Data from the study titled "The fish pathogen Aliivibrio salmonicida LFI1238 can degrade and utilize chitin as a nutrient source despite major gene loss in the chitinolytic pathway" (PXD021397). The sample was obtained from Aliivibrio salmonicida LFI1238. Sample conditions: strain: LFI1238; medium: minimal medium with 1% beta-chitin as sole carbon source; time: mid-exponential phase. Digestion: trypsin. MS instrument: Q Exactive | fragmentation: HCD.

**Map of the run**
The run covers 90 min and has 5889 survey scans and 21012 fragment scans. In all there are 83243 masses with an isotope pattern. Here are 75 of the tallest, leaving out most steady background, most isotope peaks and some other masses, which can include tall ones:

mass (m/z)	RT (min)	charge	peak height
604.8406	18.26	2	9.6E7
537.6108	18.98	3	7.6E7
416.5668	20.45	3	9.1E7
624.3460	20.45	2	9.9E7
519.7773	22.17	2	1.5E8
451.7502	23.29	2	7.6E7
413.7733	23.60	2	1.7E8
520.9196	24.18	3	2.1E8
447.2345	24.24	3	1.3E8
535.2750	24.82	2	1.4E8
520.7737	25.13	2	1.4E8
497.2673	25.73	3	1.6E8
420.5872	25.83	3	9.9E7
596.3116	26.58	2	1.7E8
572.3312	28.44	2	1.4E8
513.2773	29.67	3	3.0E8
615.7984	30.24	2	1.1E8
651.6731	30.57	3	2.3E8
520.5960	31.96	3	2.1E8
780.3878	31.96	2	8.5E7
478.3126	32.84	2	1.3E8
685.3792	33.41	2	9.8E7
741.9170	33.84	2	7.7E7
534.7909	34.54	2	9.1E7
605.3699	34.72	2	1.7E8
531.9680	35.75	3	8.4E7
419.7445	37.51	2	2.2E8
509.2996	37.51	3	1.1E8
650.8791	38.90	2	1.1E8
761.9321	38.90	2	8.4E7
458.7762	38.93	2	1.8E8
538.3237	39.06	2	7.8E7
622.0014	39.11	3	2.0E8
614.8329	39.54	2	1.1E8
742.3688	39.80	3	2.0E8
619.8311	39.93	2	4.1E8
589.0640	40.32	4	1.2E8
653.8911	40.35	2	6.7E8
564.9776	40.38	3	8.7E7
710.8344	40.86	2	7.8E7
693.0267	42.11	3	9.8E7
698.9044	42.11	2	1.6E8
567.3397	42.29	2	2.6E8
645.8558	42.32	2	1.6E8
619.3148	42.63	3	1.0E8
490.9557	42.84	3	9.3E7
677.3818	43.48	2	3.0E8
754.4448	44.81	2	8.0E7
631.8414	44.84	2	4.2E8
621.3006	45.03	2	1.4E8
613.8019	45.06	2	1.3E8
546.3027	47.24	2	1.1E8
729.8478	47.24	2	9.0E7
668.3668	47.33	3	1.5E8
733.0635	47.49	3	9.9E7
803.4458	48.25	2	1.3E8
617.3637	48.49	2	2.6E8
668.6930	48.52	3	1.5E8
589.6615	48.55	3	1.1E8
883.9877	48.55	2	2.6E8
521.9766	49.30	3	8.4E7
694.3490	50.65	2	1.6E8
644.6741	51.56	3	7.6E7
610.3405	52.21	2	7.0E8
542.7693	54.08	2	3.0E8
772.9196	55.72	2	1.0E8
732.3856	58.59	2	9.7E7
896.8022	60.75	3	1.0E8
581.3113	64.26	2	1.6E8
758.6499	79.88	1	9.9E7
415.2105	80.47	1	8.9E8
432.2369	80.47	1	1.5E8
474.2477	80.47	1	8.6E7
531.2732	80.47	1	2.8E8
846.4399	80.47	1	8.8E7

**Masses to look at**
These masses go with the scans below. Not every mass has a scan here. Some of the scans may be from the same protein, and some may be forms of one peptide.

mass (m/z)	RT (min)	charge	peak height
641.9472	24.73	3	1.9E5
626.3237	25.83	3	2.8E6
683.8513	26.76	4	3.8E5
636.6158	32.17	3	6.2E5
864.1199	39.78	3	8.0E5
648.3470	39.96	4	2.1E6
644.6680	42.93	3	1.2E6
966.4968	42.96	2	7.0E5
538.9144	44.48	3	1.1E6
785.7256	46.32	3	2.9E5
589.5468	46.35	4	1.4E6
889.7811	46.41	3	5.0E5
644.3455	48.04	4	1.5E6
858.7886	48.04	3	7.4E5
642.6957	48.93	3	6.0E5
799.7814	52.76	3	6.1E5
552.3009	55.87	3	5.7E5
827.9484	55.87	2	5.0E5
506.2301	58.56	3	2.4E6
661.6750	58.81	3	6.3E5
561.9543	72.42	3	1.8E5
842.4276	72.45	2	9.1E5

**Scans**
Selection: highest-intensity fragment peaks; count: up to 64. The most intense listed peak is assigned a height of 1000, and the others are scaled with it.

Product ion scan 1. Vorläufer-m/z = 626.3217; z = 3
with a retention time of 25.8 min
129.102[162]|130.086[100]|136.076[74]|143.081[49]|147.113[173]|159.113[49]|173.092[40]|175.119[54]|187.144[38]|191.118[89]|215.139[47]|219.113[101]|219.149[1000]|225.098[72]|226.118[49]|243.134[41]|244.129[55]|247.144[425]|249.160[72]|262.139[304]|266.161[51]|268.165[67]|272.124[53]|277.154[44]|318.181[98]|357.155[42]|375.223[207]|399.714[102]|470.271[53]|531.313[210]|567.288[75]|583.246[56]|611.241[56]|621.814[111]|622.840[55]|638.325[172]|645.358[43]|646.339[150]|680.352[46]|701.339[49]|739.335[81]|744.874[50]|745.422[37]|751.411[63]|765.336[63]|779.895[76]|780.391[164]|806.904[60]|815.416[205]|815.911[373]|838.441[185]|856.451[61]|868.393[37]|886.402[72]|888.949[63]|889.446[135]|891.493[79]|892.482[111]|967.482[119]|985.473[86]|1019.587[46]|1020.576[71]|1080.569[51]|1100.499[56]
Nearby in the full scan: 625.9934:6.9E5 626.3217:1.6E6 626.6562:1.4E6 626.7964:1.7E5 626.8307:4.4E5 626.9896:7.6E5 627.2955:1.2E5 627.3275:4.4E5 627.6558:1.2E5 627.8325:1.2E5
Annotation: 147.113 (y1); 262.139 (y2); 375.223 (y3); 531.313 (y5); 266.161 (y5++); 646.339 (y6); 745.422 (y7); 892.482 (y8); 1020.576 (y9); 622.840 (y11++); 680.352 (y12++); 744.874 (y13++); 780.391 (y14++); 815.911 (y15++); 889.446 (y16++); 247.144 (b2); 318.181 (b3); 985.473 (b9); 129.102 (y1-H2O); 130.086 (y1-NH3); 244.129 (y2-H2O); 806.904 (y15-H2O++); 967.482 (b9-H2O); 219.149 (a2); 143.081 (int(AA)); 191.118 (int(FA-CO)); 219.113 (int(FA)); 225.098 (int(SH)); 272.124 (int(AAE))
Leading candidate: VFAAEDSHKFVN[+0.9840]GVLDK
Match probability: 0.98
Protein: Transcription antitermination protein NusB (nusB, B6EIA0)

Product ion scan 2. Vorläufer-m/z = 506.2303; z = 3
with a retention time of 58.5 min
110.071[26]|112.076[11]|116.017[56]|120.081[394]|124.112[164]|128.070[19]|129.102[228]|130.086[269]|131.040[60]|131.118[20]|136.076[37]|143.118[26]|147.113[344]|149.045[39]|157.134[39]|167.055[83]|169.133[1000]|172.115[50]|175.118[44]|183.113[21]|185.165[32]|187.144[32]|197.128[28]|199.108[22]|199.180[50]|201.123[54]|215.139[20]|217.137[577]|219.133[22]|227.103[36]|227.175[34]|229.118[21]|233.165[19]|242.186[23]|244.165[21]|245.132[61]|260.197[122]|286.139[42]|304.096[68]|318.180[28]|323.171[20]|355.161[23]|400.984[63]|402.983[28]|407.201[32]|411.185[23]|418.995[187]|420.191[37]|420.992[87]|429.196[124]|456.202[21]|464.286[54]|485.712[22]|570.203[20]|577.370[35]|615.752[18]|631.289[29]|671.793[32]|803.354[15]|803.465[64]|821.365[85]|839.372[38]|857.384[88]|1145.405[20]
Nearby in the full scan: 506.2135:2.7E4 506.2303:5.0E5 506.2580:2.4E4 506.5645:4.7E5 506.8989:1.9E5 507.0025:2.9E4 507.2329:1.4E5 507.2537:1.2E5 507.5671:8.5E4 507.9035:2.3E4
Annotation: nothing assigned
Leading candidate: unassigned

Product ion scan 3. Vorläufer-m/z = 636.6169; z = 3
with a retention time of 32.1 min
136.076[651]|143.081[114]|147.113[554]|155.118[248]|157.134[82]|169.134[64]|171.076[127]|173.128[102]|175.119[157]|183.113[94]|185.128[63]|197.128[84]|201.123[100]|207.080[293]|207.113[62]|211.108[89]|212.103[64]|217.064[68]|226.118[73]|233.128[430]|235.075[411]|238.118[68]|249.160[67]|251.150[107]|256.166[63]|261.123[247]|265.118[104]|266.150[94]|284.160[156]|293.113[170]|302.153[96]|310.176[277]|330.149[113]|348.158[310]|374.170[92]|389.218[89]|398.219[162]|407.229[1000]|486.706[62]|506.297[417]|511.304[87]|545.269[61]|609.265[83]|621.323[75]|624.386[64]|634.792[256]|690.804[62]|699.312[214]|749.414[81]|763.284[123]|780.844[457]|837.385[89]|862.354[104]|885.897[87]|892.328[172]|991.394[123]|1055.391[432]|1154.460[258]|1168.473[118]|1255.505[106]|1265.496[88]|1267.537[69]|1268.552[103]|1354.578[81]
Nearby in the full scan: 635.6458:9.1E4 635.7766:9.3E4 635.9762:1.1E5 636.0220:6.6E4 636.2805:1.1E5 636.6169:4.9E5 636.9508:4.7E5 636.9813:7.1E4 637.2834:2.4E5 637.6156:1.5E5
Annotation: 147.113 (y1); 310.176 (y2); 407.229 (y3); 506.297 (y4); 621.323 (y5); 634.792 (y10++); 699.312 (y11++); 780.844 (y12++); 837.385 (y13++); 235.075 (b2); 348.158 (b3); 389.218 (y3-H2O); 690.804 (y11-NH3++); 171.076 (b2-CH4SO); 217.064 (b2-H2O); 284.160 (b3-CH4SO); 330.149 (b3-H2O); 207.080 (a2); 169.134 (int(VP-CO)); 173.128 (int(SI-CO)); 183.113 (int(SI-H2O)); 197.128 (int(VP)); 201.123 (int(SI)); 233.128 (int(PY-CO)); 261.123 (int(PY)); 265.118 (int(YE-CO)); 293.113 (int(YE)); 136.076 (Y immonium)
Leading candidate: M[+15.9949]SIYEMMNRDDVPYK
Match probability: 0.99
Protein: Transcription antitermination protein NusB (nusB, B6EIA0)

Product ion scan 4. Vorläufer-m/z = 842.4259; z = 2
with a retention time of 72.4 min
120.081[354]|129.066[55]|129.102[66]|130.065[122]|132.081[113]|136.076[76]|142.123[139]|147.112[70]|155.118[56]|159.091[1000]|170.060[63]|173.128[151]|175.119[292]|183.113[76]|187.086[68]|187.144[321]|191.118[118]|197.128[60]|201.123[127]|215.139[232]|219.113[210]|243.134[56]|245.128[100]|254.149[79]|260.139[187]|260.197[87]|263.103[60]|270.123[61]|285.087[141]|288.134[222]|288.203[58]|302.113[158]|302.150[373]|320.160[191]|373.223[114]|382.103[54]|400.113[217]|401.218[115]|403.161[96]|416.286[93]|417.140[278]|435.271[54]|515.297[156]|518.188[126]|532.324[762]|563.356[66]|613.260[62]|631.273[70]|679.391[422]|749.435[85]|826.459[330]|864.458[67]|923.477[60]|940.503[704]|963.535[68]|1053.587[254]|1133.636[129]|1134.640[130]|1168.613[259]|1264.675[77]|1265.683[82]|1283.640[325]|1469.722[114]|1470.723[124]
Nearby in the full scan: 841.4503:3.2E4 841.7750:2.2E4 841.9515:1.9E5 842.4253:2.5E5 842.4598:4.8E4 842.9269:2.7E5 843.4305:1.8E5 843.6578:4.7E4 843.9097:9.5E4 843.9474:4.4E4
Annotation: 175.119 (y1); 288.203 (y2); 435.271 (y3); 532.324 (y4); 679.391 (y5); 826.459 (y6); 940.503 (y7); 1053.587 (y8); 1168.613 (y9); 1283.640 (y10); 1469.722 (y11); 215.139 (b2); 401.218 (b3); 631.273 (b5); 515.297 (y4-NH3); 923.477 (y7-NH3); 197.128 (b2-H2O); 613.260 (b5-H2O); 187.144 (a2); 373.223 (a3); 245.128 (int(FP)); 260.139 (int(TW-CO)); 270.123 (int(TW-H2O)); 288.134 (int(TW)); 302.113 (int(WD)); 403.161 (int(TWD)); 417.140 (int(WDD)); 518.188 (int(TWDD)); 120.081 (F immonium); 159.091 (W immonium); 1470.723 (y11 M+1)
Leading candidate: ITWDDINFFPFLR
Match probability: 0.90
Protein: Glutaredoxin 2 (grxB, B6EH64)

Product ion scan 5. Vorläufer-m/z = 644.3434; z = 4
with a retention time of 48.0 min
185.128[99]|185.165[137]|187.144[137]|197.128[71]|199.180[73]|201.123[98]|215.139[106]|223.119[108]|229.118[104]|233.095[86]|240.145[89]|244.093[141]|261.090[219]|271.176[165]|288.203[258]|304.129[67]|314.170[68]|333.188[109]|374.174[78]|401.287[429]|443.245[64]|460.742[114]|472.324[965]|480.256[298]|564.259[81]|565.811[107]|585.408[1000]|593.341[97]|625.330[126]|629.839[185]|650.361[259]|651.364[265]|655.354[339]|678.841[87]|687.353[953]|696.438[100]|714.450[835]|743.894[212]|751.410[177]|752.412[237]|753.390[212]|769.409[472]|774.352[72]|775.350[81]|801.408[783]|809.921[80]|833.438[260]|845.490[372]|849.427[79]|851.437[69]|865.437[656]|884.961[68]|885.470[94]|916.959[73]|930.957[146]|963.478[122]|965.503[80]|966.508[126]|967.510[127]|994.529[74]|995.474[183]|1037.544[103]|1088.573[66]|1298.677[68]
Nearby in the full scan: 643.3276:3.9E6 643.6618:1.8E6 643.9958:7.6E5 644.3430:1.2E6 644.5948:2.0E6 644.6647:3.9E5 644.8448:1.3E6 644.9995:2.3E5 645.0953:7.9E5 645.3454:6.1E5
Annotation: 288.203 (y2); 401.287 (y3); 472.324 (y4); 585.408 (y5); 714.450 (y6); 845.490 (y7); 1088.573 (y9); 564.259 (b4); 460.742 (b7++); 565.811 (b9++); 629.839 (b10++); 687.353 (b11++); 743.894 (b12++); 801.408 (b13++); 865.437 (b14++); 930.957 (b15++); 995.474 (b16++); 271.176 (y2-NH3); 696.438 (y6-H2O); 1298.677 (y11-H2O); 240.145 (b2-CH4SO); 374.174 (b6-NH3++); 678.841 (b11-NH3++); 185.128 (int(LA)); 201.123 (int(LS)); 229.118 (int(DL)); 233.095 (int(ME-CO)); 244.093 (int(QD)); 261.090 (int(ME)); 314.170 (int(ELA))
Leading candidate: M[+15.9949]RPYLSRPLQDLDQMELALLR
Match probability: 0.99
Protein: Transcription antitermination protein NusB (nusB, B6EIA0)

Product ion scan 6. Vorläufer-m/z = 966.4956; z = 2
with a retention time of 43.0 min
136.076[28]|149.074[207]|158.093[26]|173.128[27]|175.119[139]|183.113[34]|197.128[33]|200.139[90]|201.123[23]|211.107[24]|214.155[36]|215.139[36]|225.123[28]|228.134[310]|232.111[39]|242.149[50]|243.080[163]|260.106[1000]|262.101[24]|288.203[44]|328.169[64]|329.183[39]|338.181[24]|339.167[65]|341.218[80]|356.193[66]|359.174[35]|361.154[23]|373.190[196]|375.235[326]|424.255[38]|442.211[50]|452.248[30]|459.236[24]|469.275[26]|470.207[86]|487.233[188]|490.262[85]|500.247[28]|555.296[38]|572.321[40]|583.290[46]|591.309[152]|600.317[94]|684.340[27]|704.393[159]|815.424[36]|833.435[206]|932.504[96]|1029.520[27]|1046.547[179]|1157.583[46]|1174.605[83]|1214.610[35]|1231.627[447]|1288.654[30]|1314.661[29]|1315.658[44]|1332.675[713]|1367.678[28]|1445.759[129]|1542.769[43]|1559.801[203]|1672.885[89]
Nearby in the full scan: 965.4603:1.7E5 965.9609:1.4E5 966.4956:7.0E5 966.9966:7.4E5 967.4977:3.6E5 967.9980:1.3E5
Annotation: 175.119 (y1); 288.203 (y2); 375.235 (y3); 490.262 (y4); 591.309 (y5); 704.393 (y6); 833.435 (y7); 932.504 (y8); 1046.547 (y9); 1174.605 (y10); 1231.627 (y11); 1332.675 (y12); 1445.759 (y13); 1559.801 (y14); 1672.885 (y15); 260.106 (b2); 373.190 (b3); 487.233 (b4); 600.317 (b5); 158.093 (y1-NH3); 815.424 (y7-H2O); 1029.520 (y9-NH3); 1157.583 (y10-NH3); 1214.610 (y11-NH3); 1314.661 (y12-H2O); 1315.658 (y12-NH3); 1542.769 (y14-NH3); 243.080 (b2-NH3); 470.207 (b4-NH3); 583.290 (b5-NH3); 684.340 (b6-NH3); 232.111 (a2); 459.236 (a4); 572.321 (a5); 173.128 (int(SL-CO)); 183.113 (int(SL-H2O)); 197.128 (int(IT-H2O)); 200.139 (int(IN-CO)); 201.123 (int(SL)); 214.155 (int(QI-CO)); 215.139 (int(IT)); 228.134 (int(IN)); 242.149 (int(QI)); 329.183 (int(NIT)); 341.218 (int(INI)); 356.193 (int(QIN)); 469.275 (int(QINI))
Leading candidate: MQINITGQNVELTDSLR
Match probability: 0.99
Protein: Ribosome hibernation promoting factor (VSAL_I0497, B6EMA1)

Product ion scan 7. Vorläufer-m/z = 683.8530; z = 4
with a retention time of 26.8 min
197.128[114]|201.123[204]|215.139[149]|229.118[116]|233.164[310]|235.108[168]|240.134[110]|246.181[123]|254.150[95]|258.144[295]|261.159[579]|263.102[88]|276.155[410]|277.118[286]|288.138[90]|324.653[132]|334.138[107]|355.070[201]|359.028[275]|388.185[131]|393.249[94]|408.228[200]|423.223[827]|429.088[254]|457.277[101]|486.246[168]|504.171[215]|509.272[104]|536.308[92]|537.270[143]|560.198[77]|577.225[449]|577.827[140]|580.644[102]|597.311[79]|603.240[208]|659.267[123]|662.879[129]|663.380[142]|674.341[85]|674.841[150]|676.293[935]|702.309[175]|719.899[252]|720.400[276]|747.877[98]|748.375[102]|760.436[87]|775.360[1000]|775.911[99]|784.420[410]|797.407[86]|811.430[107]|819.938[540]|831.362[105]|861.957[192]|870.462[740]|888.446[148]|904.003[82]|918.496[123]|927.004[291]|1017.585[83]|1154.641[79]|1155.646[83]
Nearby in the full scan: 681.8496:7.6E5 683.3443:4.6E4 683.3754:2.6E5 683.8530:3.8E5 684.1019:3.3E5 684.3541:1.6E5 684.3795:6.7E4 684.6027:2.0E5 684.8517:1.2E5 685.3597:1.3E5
Annotation: nothing assigned
Leading candidate: no reliable match

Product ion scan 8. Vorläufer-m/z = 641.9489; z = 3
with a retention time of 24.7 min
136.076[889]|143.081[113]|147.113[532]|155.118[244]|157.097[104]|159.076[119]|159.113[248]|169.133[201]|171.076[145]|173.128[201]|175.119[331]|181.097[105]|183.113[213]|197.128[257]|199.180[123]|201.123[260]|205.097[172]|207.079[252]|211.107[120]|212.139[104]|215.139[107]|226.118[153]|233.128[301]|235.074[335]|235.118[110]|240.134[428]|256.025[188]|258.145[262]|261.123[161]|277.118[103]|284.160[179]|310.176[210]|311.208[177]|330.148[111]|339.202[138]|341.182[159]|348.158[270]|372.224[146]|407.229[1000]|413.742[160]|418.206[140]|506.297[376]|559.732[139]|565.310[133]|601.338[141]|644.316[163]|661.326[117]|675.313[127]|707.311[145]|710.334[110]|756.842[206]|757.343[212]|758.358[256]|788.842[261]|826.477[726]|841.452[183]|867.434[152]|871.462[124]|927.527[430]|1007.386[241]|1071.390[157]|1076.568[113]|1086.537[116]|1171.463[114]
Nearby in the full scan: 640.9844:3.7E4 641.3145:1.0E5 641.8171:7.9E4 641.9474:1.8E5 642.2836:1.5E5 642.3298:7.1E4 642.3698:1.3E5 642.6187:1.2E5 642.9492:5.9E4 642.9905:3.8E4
Relative to scan 3, the neutral mass is about 16.00 Da heavier. The peaks in common include scan 3's b2, b3, y1, y2, y3 and y4. Moved by the same mass, divided by the ion's charge: that scan's y11++ to 707.311, y12++ to 788.842.
Annotation: 147.113 (y1); 310.176 (y2); 407.229 (y3); 506.297 (y4); 707.311 (y11++); 788.842 (y12++); 235.074 (b2); 348.158 (b3); 675.313 (y11-CH4SO++); 756.842 (y12-CH4SO++); 171.076 (b2-CH4SO); 284.160 (b3-CH4SO); 330.148 (b3-H2O); 1171.463 (b9-NH3); 207.079 (a2); 136.076 (Y immonium); 757.343 (y12-CH4SO++ M+1)
Leading candidate: M[+15.9949]SIYEMM[+15.9949]NRDDVPYK
Match probability: 0.50
Lower-ranked matches: M[+15.9949]SIYEM[+15.9949]MNRDDVPYK (0.45)
Protein: Transcription antitermination protein NusB (nusB, B6EIA0)

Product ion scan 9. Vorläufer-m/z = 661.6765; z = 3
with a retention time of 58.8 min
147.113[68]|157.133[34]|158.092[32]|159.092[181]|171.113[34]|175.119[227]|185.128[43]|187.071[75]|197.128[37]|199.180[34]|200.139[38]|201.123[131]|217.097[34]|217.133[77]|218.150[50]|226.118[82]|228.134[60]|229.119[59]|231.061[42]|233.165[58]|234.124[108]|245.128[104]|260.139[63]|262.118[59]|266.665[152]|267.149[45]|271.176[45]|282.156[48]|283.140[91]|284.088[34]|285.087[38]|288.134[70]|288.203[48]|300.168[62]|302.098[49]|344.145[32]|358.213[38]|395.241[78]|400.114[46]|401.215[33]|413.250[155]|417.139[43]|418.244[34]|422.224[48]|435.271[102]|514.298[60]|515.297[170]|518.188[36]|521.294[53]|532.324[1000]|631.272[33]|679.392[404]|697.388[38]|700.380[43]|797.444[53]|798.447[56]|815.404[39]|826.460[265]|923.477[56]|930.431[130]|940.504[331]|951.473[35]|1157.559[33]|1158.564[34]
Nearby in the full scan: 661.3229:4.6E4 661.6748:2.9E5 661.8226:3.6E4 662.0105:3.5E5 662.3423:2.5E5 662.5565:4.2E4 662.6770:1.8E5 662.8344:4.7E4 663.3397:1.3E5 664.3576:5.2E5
Compared with scan 4, the neutral mass is about 299.17 Da heavier. Shared peaks include that scan's y1, y2, y3, y4, y5, y6 and y7. Shifted by that mass: that scan's b2 to 514.298 (b5 here), b3 to 700.380 (b6 here), b5 to 930.431 (b8 here).
Annotation: 175.119 (y1); 288.203 (y2); 435.271 (y3); 532.324 (y4); 266.665 (y4++); 679.392 (y5); 826.460 (y6); 940.504 (y7); 300.168 (b3); 413.250 (b4); 514.298 (b5); 700.380 (b6); 815.404 (b7); 930.431 (b8); 1157.559 (b10); 158.092 (y1-NH3); 271.176 (y2-NH3); 418.244 (y3-NH3); 515.297 (y4-NH3); 923.477 (y7-NH3); 282.156 (b3-H2O); 283.140 (b3-NH3); 395.241 (b4-H2O); 200.139 (int(IN-CO)); 201.123 (int(DI-CO)); 217.133 (int(FP-CO)); 228.134 (int(IN)); 229.119 (int(DI)); 231.061 (int(DD)); 234.124 (int(NF-CO)); 245.128 (int(FP)); 260.139 (int(TW-CO)); 262.118 (int(NF)); 288.134 (int(TW)); 344.145 (int(DDI)); 358.213 (int(PFL)); 401.215 (int(ITW)); 417.139 (int(WDD)); 518.188 (int(TWDD)); 159.092 (W immonium); 1158.564 (b10 M+1)
Leading candidate: GNKITWDDINFFPFLR
Match probability: 0.99
Protein: Glutaredoxin 2 (grxB, B6EH64)

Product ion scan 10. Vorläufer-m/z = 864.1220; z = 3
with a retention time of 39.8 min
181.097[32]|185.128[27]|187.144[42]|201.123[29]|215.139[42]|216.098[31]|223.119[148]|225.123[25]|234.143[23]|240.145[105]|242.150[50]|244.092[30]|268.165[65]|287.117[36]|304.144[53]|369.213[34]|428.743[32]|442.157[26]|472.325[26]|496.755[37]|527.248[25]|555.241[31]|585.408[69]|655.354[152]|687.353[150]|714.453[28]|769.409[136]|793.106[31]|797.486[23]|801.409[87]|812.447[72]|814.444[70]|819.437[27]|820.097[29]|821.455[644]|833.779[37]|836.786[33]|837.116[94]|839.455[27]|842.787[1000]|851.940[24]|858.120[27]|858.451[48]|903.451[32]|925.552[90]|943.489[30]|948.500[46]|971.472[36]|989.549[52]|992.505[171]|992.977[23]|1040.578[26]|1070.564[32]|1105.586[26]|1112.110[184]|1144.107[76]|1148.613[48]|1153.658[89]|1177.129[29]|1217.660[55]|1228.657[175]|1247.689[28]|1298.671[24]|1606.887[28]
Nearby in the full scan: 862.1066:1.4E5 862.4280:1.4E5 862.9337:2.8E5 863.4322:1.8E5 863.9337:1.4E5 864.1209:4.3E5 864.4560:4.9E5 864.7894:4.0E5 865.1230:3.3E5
Compared with scan 5, this peptide measures about 16.00 Da heavier. Shared peaks include scan 5's b11++, b13++, y4, y5 and y6.
Annotation: 472.325 (y4); 585.408 (y5); 714.453 (y6); 989.549 (y8); 1217.660 (y10); 1144.107 (y19++); 304.144 (b2); 687.353 (b11++); 801.409 (b13++); 797.486 (y7-CH4SO); 925.552 (y8-CH4SO); 1040.578 (y9-CH4SO); 1153.658 (y10-CH4SO); 1606.887 (y14-CH4SO); 948.500 (y16-H2O++); 1112.110 (y19-CH4SO++); 240.145 (b2-CH4SO); 287.117 (b2-NH3); 903.451 (b7-NH3); 842.787 (prec-CH4SO+++); 858.120 (prec-H2O+++); 858.451 (prec-NH3+++)
Leading candidate: M[+15.9949]RPYLSRPLQDLDQM[+15.9949]ELALLR
Match probability: 0.90
Protein: Transcription antitermination protein NusB (nusB, B6EIA0)

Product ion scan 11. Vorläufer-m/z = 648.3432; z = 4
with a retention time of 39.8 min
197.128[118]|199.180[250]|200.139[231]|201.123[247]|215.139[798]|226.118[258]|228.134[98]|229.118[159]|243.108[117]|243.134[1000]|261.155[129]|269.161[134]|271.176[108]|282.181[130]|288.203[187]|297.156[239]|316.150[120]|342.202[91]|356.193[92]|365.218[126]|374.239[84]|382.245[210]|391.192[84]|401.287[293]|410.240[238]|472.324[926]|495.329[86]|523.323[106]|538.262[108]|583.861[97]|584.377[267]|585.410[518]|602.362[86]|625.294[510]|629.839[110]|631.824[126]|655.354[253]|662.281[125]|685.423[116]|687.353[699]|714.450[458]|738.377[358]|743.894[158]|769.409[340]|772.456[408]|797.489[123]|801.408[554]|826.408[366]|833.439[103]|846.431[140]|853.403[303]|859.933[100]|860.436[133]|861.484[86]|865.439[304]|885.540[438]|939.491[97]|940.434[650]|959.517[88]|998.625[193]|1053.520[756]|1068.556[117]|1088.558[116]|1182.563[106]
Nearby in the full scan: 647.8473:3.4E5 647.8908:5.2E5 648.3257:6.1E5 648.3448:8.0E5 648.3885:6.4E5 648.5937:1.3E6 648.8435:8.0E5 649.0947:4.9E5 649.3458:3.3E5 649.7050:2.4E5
The same neutral mass as scan 10, in a different charge state and at about the same time. Recurring here: scan 10's b11++, b13++, y4, y5 and y6.
Annotation: 288.203 (y2); 401.287 (y3); 472.324 (y4); 585.410 (y5); 714.450 (y6); 861.484 (y7); 629.839 (b10++); 687.353 (b11++); 743.894 (b12++); 801.408 (b13++); 865.439 (b14++); 271.176 (y2-NH3); 797.489 (y7-CH4SO)
Leading candidate: M[+15.9949]RPYLSRPLQDLDQM[+15.9949]ELALLR
Match probability: 0.99
Protein: Transcription antitermination protein NusB (nusB, B6EIA0)

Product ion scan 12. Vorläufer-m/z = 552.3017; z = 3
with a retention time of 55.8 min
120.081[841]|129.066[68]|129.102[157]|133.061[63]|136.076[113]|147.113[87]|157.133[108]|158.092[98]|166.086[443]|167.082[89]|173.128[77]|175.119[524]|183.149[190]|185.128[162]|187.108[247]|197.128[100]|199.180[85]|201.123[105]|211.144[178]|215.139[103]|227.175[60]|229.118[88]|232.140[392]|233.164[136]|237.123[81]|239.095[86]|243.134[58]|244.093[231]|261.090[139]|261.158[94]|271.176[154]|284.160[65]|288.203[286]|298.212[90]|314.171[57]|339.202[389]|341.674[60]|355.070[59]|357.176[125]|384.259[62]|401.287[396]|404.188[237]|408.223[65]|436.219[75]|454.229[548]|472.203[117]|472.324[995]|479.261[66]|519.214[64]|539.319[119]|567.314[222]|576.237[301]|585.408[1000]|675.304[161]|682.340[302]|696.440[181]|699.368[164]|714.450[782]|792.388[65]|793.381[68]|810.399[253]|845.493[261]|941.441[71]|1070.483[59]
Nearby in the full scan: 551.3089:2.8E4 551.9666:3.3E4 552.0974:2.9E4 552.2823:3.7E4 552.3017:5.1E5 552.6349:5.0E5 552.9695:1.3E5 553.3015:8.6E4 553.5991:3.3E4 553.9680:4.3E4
Against scan 5, the neutral mass is about 919.46 Da lighter. Shared peaks include that scan's y2, y3, y4, y5, y6 and y7.
Annotation: 175.119 (y1); 288.203 (y2); 401.287 (y3); 472.324 (y4); 585.408 (y5); 714.450 (y6); 845.493 (y7); 211.144 (b2); 339.202 (b3); 454.229 (b4); 567.314 (b5); 682.340 (b6); 810.399 (b7); 941.441 (b8); 1070.483 (b9); 158.092 (y1-NH3); 271.176 (y2-NH3); 384.259 (y3-NH3); 696.440 (y6-H2O); 436.219 (b4-H2O); 792.388 (b7-H2O); 183.149 (a2); 539.319 (a5); 157.133 (int(LA-CO)); 185.128 (int(LA)); 199.180 (int(LL-CO)); 201.123 (int(DL-CO)); 215.139 (int(EL-CO)); 227.175 (int(LL)); 229.118 (int(DL)); 243.134 (int(EL)); 244.093 (int(QD)); 261.090 (int(ME)); 298.212 (int(LAL)); 314.171 (int(ELA)); 357.176 (int(LQD)); 472.203 (int(QDLD))
Leading candidate: PLQDLDQMELALLR
Match probability: 0.99
Protein: Transcription antitermination protein NusB (nusB, B6EIA0)

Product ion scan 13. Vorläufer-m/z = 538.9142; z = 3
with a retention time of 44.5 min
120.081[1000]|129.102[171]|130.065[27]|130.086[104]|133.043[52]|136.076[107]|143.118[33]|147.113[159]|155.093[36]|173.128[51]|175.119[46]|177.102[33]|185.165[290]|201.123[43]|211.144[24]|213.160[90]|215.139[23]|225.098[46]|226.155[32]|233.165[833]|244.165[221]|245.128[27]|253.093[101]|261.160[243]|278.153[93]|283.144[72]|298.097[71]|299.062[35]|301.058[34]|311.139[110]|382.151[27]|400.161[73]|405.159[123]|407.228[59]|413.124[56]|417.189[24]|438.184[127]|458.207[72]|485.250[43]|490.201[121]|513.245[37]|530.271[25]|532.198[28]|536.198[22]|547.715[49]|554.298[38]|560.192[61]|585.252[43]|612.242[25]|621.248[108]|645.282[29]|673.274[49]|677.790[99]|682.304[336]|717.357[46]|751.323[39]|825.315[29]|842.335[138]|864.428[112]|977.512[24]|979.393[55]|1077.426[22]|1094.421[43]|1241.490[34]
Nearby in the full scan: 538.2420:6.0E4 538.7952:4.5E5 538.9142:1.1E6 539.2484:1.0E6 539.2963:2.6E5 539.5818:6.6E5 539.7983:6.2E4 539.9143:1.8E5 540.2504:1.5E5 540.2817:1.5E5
Annotation: 147.113 (y1); 278.153 (y2); 438.184 (y3); 585.252 (y4); 682.304 (y5); 842.335 (y6); 979.393 (y7); 490.201 (y7++); 1094.421 (y8); 547.715 (y8++); 1241.490 (y9); 621.248 (y9++); 677.790 (y10++); 751.323 (y11++); 261.160 (b2); 129.102 (y1-H2O); 130.086 (y1-NH3); 825.315 (y6-NH3); 612.242 (y9-H2O++); 458.207 (b7-H2O++); 233.165 (a2); 225.098 (int(DH-CO)); 245.128 (int(PF)); 253.093 (int(DH)); 298.097 (int(HC[+57.0215])); 400.161 (int(FDH)); 405.159 (int(C[+57.0215]PF)); 413.124 (int(DHC[+57.0215])); 513.245 (int(IFDH)); 536.198 (int(PFC[+57.0215]M)); 560.192 (int(FDHC[+57.0215])); 120.081 (F immonium); 133.043 (C(cam) immonium)
Leading candidate: LFIFDHC[+57.0215]PFC[+57.0215]MK
Match probability: 0.99
Protein: Glutaredoxin 2 (grxB, B6EH64)
Probably mixed in: VLFYFYPK/2 at m/z 538.80, with 213.160 (b2); 244.165 (y2); 407.228 (y3); 554.298 (y4); 717.357 (y5); 864.428 (y6); 977.512 (y7)

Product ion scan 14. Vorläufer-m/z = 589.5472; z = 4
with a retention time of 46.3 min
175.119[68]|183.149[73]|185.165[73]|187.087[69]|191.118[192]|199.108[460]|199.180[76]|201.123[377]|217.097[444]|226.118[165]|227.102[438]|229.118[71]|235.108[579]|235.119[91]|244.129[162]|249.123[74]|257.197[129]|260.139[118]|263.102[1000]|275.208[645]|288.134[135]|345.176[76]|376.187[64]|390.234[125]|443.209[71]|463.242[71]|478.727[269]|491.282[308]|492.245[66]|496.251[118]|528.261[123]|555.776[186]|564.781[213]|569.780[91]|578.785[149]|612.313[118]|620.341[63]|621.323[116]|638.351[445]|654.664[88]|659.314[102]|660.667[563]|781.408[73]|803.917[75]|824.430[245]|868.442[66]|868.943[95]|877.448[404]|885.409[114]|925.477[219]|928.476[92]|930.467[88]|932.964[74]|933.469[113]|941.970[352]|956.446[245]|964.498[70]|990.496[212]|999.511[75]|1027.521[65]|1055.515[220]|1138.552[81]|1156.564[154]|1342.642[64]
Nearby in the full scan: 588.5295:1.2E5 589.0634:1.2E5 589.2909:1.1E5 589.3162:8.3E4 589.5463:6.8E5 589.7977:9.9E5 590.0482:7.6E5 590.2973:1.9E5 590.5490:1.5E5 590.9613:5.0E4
Annotation: 275.208 (y2); 390.234 (y3); 491.282 (y4); 638.351 (y5); 824.430 (y6); 925.477 (y7); 463.242 (y7++); 803.917 (y13++); 877.448 (y14++); 941.970 (y15++); 990.496 (y16++); 660.667 (y16+++); 263.102 (b2); 376.187 (b3); 257.197 (y2-H2O); 620.341 (y5-H2O); 621.323 (y5-NH3); 868.442 (y14-H2O++); 868.943 (y14-NH3++); 235.108 (a2); 199.108 (int(PE-CO)); 201.123 (int(VT)); 227.102 (int(PE)); 229.118 (int(DL)); 244.129 (int(DK)); 249.123 (int(FT)); 260.139 (int(TW-CO)); 288.134 (int(TW)); 345.176 (int(TDK)); 492.245 (int(FTDK)); 659.314 (int(PEFER))
Leading candidate: FDLPEFERPEAVTWFTDKK
Match probability: 0.99
Protein: Glutaredoxin 2 (grxB, B6EH64)

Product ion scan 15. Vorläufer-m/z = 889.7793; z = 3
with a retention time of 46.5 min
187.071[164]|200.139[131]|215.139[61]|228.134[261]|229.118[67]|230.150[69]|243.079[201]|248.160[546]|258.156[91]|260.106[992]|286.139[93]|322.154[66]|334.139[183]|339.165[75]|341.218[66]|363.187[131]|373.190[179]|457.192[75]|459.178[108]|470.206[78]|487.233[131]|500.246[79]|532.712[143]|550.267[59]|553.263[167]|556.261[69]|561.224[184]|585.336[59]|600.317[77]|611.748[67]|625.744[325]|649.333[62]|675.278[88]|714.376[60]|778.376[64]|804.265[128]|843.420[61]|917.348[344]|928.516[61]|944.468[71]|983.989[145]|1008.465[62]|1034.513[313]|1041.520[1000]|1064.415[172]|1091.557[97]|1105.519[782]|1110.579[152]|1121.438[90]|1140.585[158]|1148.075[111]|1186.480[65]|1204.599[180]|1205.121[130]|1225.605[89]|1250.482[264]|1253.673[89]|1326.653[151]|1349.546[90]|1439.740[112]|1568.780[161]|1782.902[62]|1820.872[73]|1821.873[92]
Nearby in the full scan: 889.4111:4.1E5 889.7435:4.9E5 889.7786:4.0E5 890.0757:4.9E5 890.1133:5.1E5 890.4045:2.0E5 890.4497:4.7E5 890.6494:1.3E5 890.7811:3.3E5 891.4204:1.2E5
Against scan 6, this peptide measures about 735.34 Da heavier. Recurring here: scan 6's b2, b3, b4 and b5. Shifted by that mass: scan 6's y3 to 1110.579 (y9 here), y4 to 1225.605 (y10 here), y5 to 1326.653 (y11 here), y6 to 1439.740 (y12 here), y7 to 1568.780 (y13 here).
Annotation: 248.160 (y2); 363.187 (y3); 1110.579 (y9); 1225.605 (y10); 1326.653 (y11); 1439.740 (y12); 1568.780 (y13); 983.989 (y17++); 1034.513 (y18++); 1148.075 (y20++); 260.106 (b2); 373.190 (b3); 487.233 (b4); 600.317 (b5); 230.150 (y2-H2O); 243.079 (b2-NH3); 470.206 (b4-NH3); 341.218 (int(INI))
Leading candidate: MQINITGQNVELTDSLREYVDTK
Match probability: 0.99
Protein: Ribosome hibernation promoting factor (VSAL_I0497, B6EMA1)

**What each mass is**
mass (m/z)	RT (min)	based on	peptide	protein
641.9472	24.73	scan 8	M[+15.9949]SIYEMM[+15.9949]NRDDVPYK (site uncertain)	nusB
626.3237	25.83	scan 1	VFAAEDSHKFVN[+0.9840]GVLDK	nusB
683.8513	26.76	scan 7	unknown	-
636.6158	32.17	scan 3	M[+15.9949]SIYEMMNRDDVPYK	nusB
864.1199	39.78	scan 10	M[+15.9949]RPYLSRPLQDLDQM[+15.9949]ELALLR	nusB
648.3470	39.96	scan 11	M[+15.9949]RPYLSRPLQDLDQM[+15.9949]ELALLR	nusB
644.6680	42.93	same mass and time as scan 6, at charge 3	MQINITGQNVELTDSLR	Ribosome hibernation promoting factor (B6EMA1)
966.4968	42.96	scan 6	MQINITGQNVELTDSLR	Ribosome hibernation promoting factor (B6EMA1)
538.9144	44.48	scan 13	LFIFDHC[+57.0215]PFC[+57.0215]MK	grxB
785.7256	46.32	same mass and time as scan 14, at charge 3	FDLPEFERPEAVTWFTDKK	grxB
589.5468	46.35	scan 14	FDLPEFERPEAVTWFTDKK	grxB
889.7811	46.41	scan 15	MQINITGQNVELTDSLREYVDTK	Ribosome hibernation promoting factor (B6EMA1)
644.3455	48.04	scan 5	M[+15.9949]RPYLSRPLQDLDQMELALLR	nusB
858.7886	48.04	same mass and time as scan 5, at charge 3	M[+15.9949]RPYLSRPLQDLDQMELALLR	nusB
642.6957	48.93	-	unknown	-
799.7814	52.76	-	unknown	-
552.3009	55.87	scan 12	PLQDLDQMELALLR	nusB
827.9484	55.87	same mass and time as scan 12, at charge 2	PLQDLDQMELALLR	nusB
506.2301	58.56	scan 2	unknown	-
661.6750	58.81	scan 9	GNKITWDDINFFPFLR	grxB
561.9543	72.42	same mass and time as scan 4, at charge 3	ITWDDINFFPFLR	grxB
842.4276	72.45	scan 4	ITWDDINFFPFLR	grxB

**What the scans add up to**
- Scans 1, 3, 5, 8, 10, 11 and 12: 4 peptides of Transcription antitermination protein NusB (nusB, B6EIA0). These scans cover residues 84-119 and 131-147 of its 155 residues.
- Scans 4, 9, 13 and 14: 4 peptides of Glutaredoxin 2 (grxB, B6EH64). These scans cover residues 3-14, 109-127 and 166-181 of its 216 residues.
- Scans 6 and 15: 2 peptides of Ribosome hibernation promoting factor (VSAL_I0497, B6EMA1). These scans cover residues 1-23 of its 95 residues.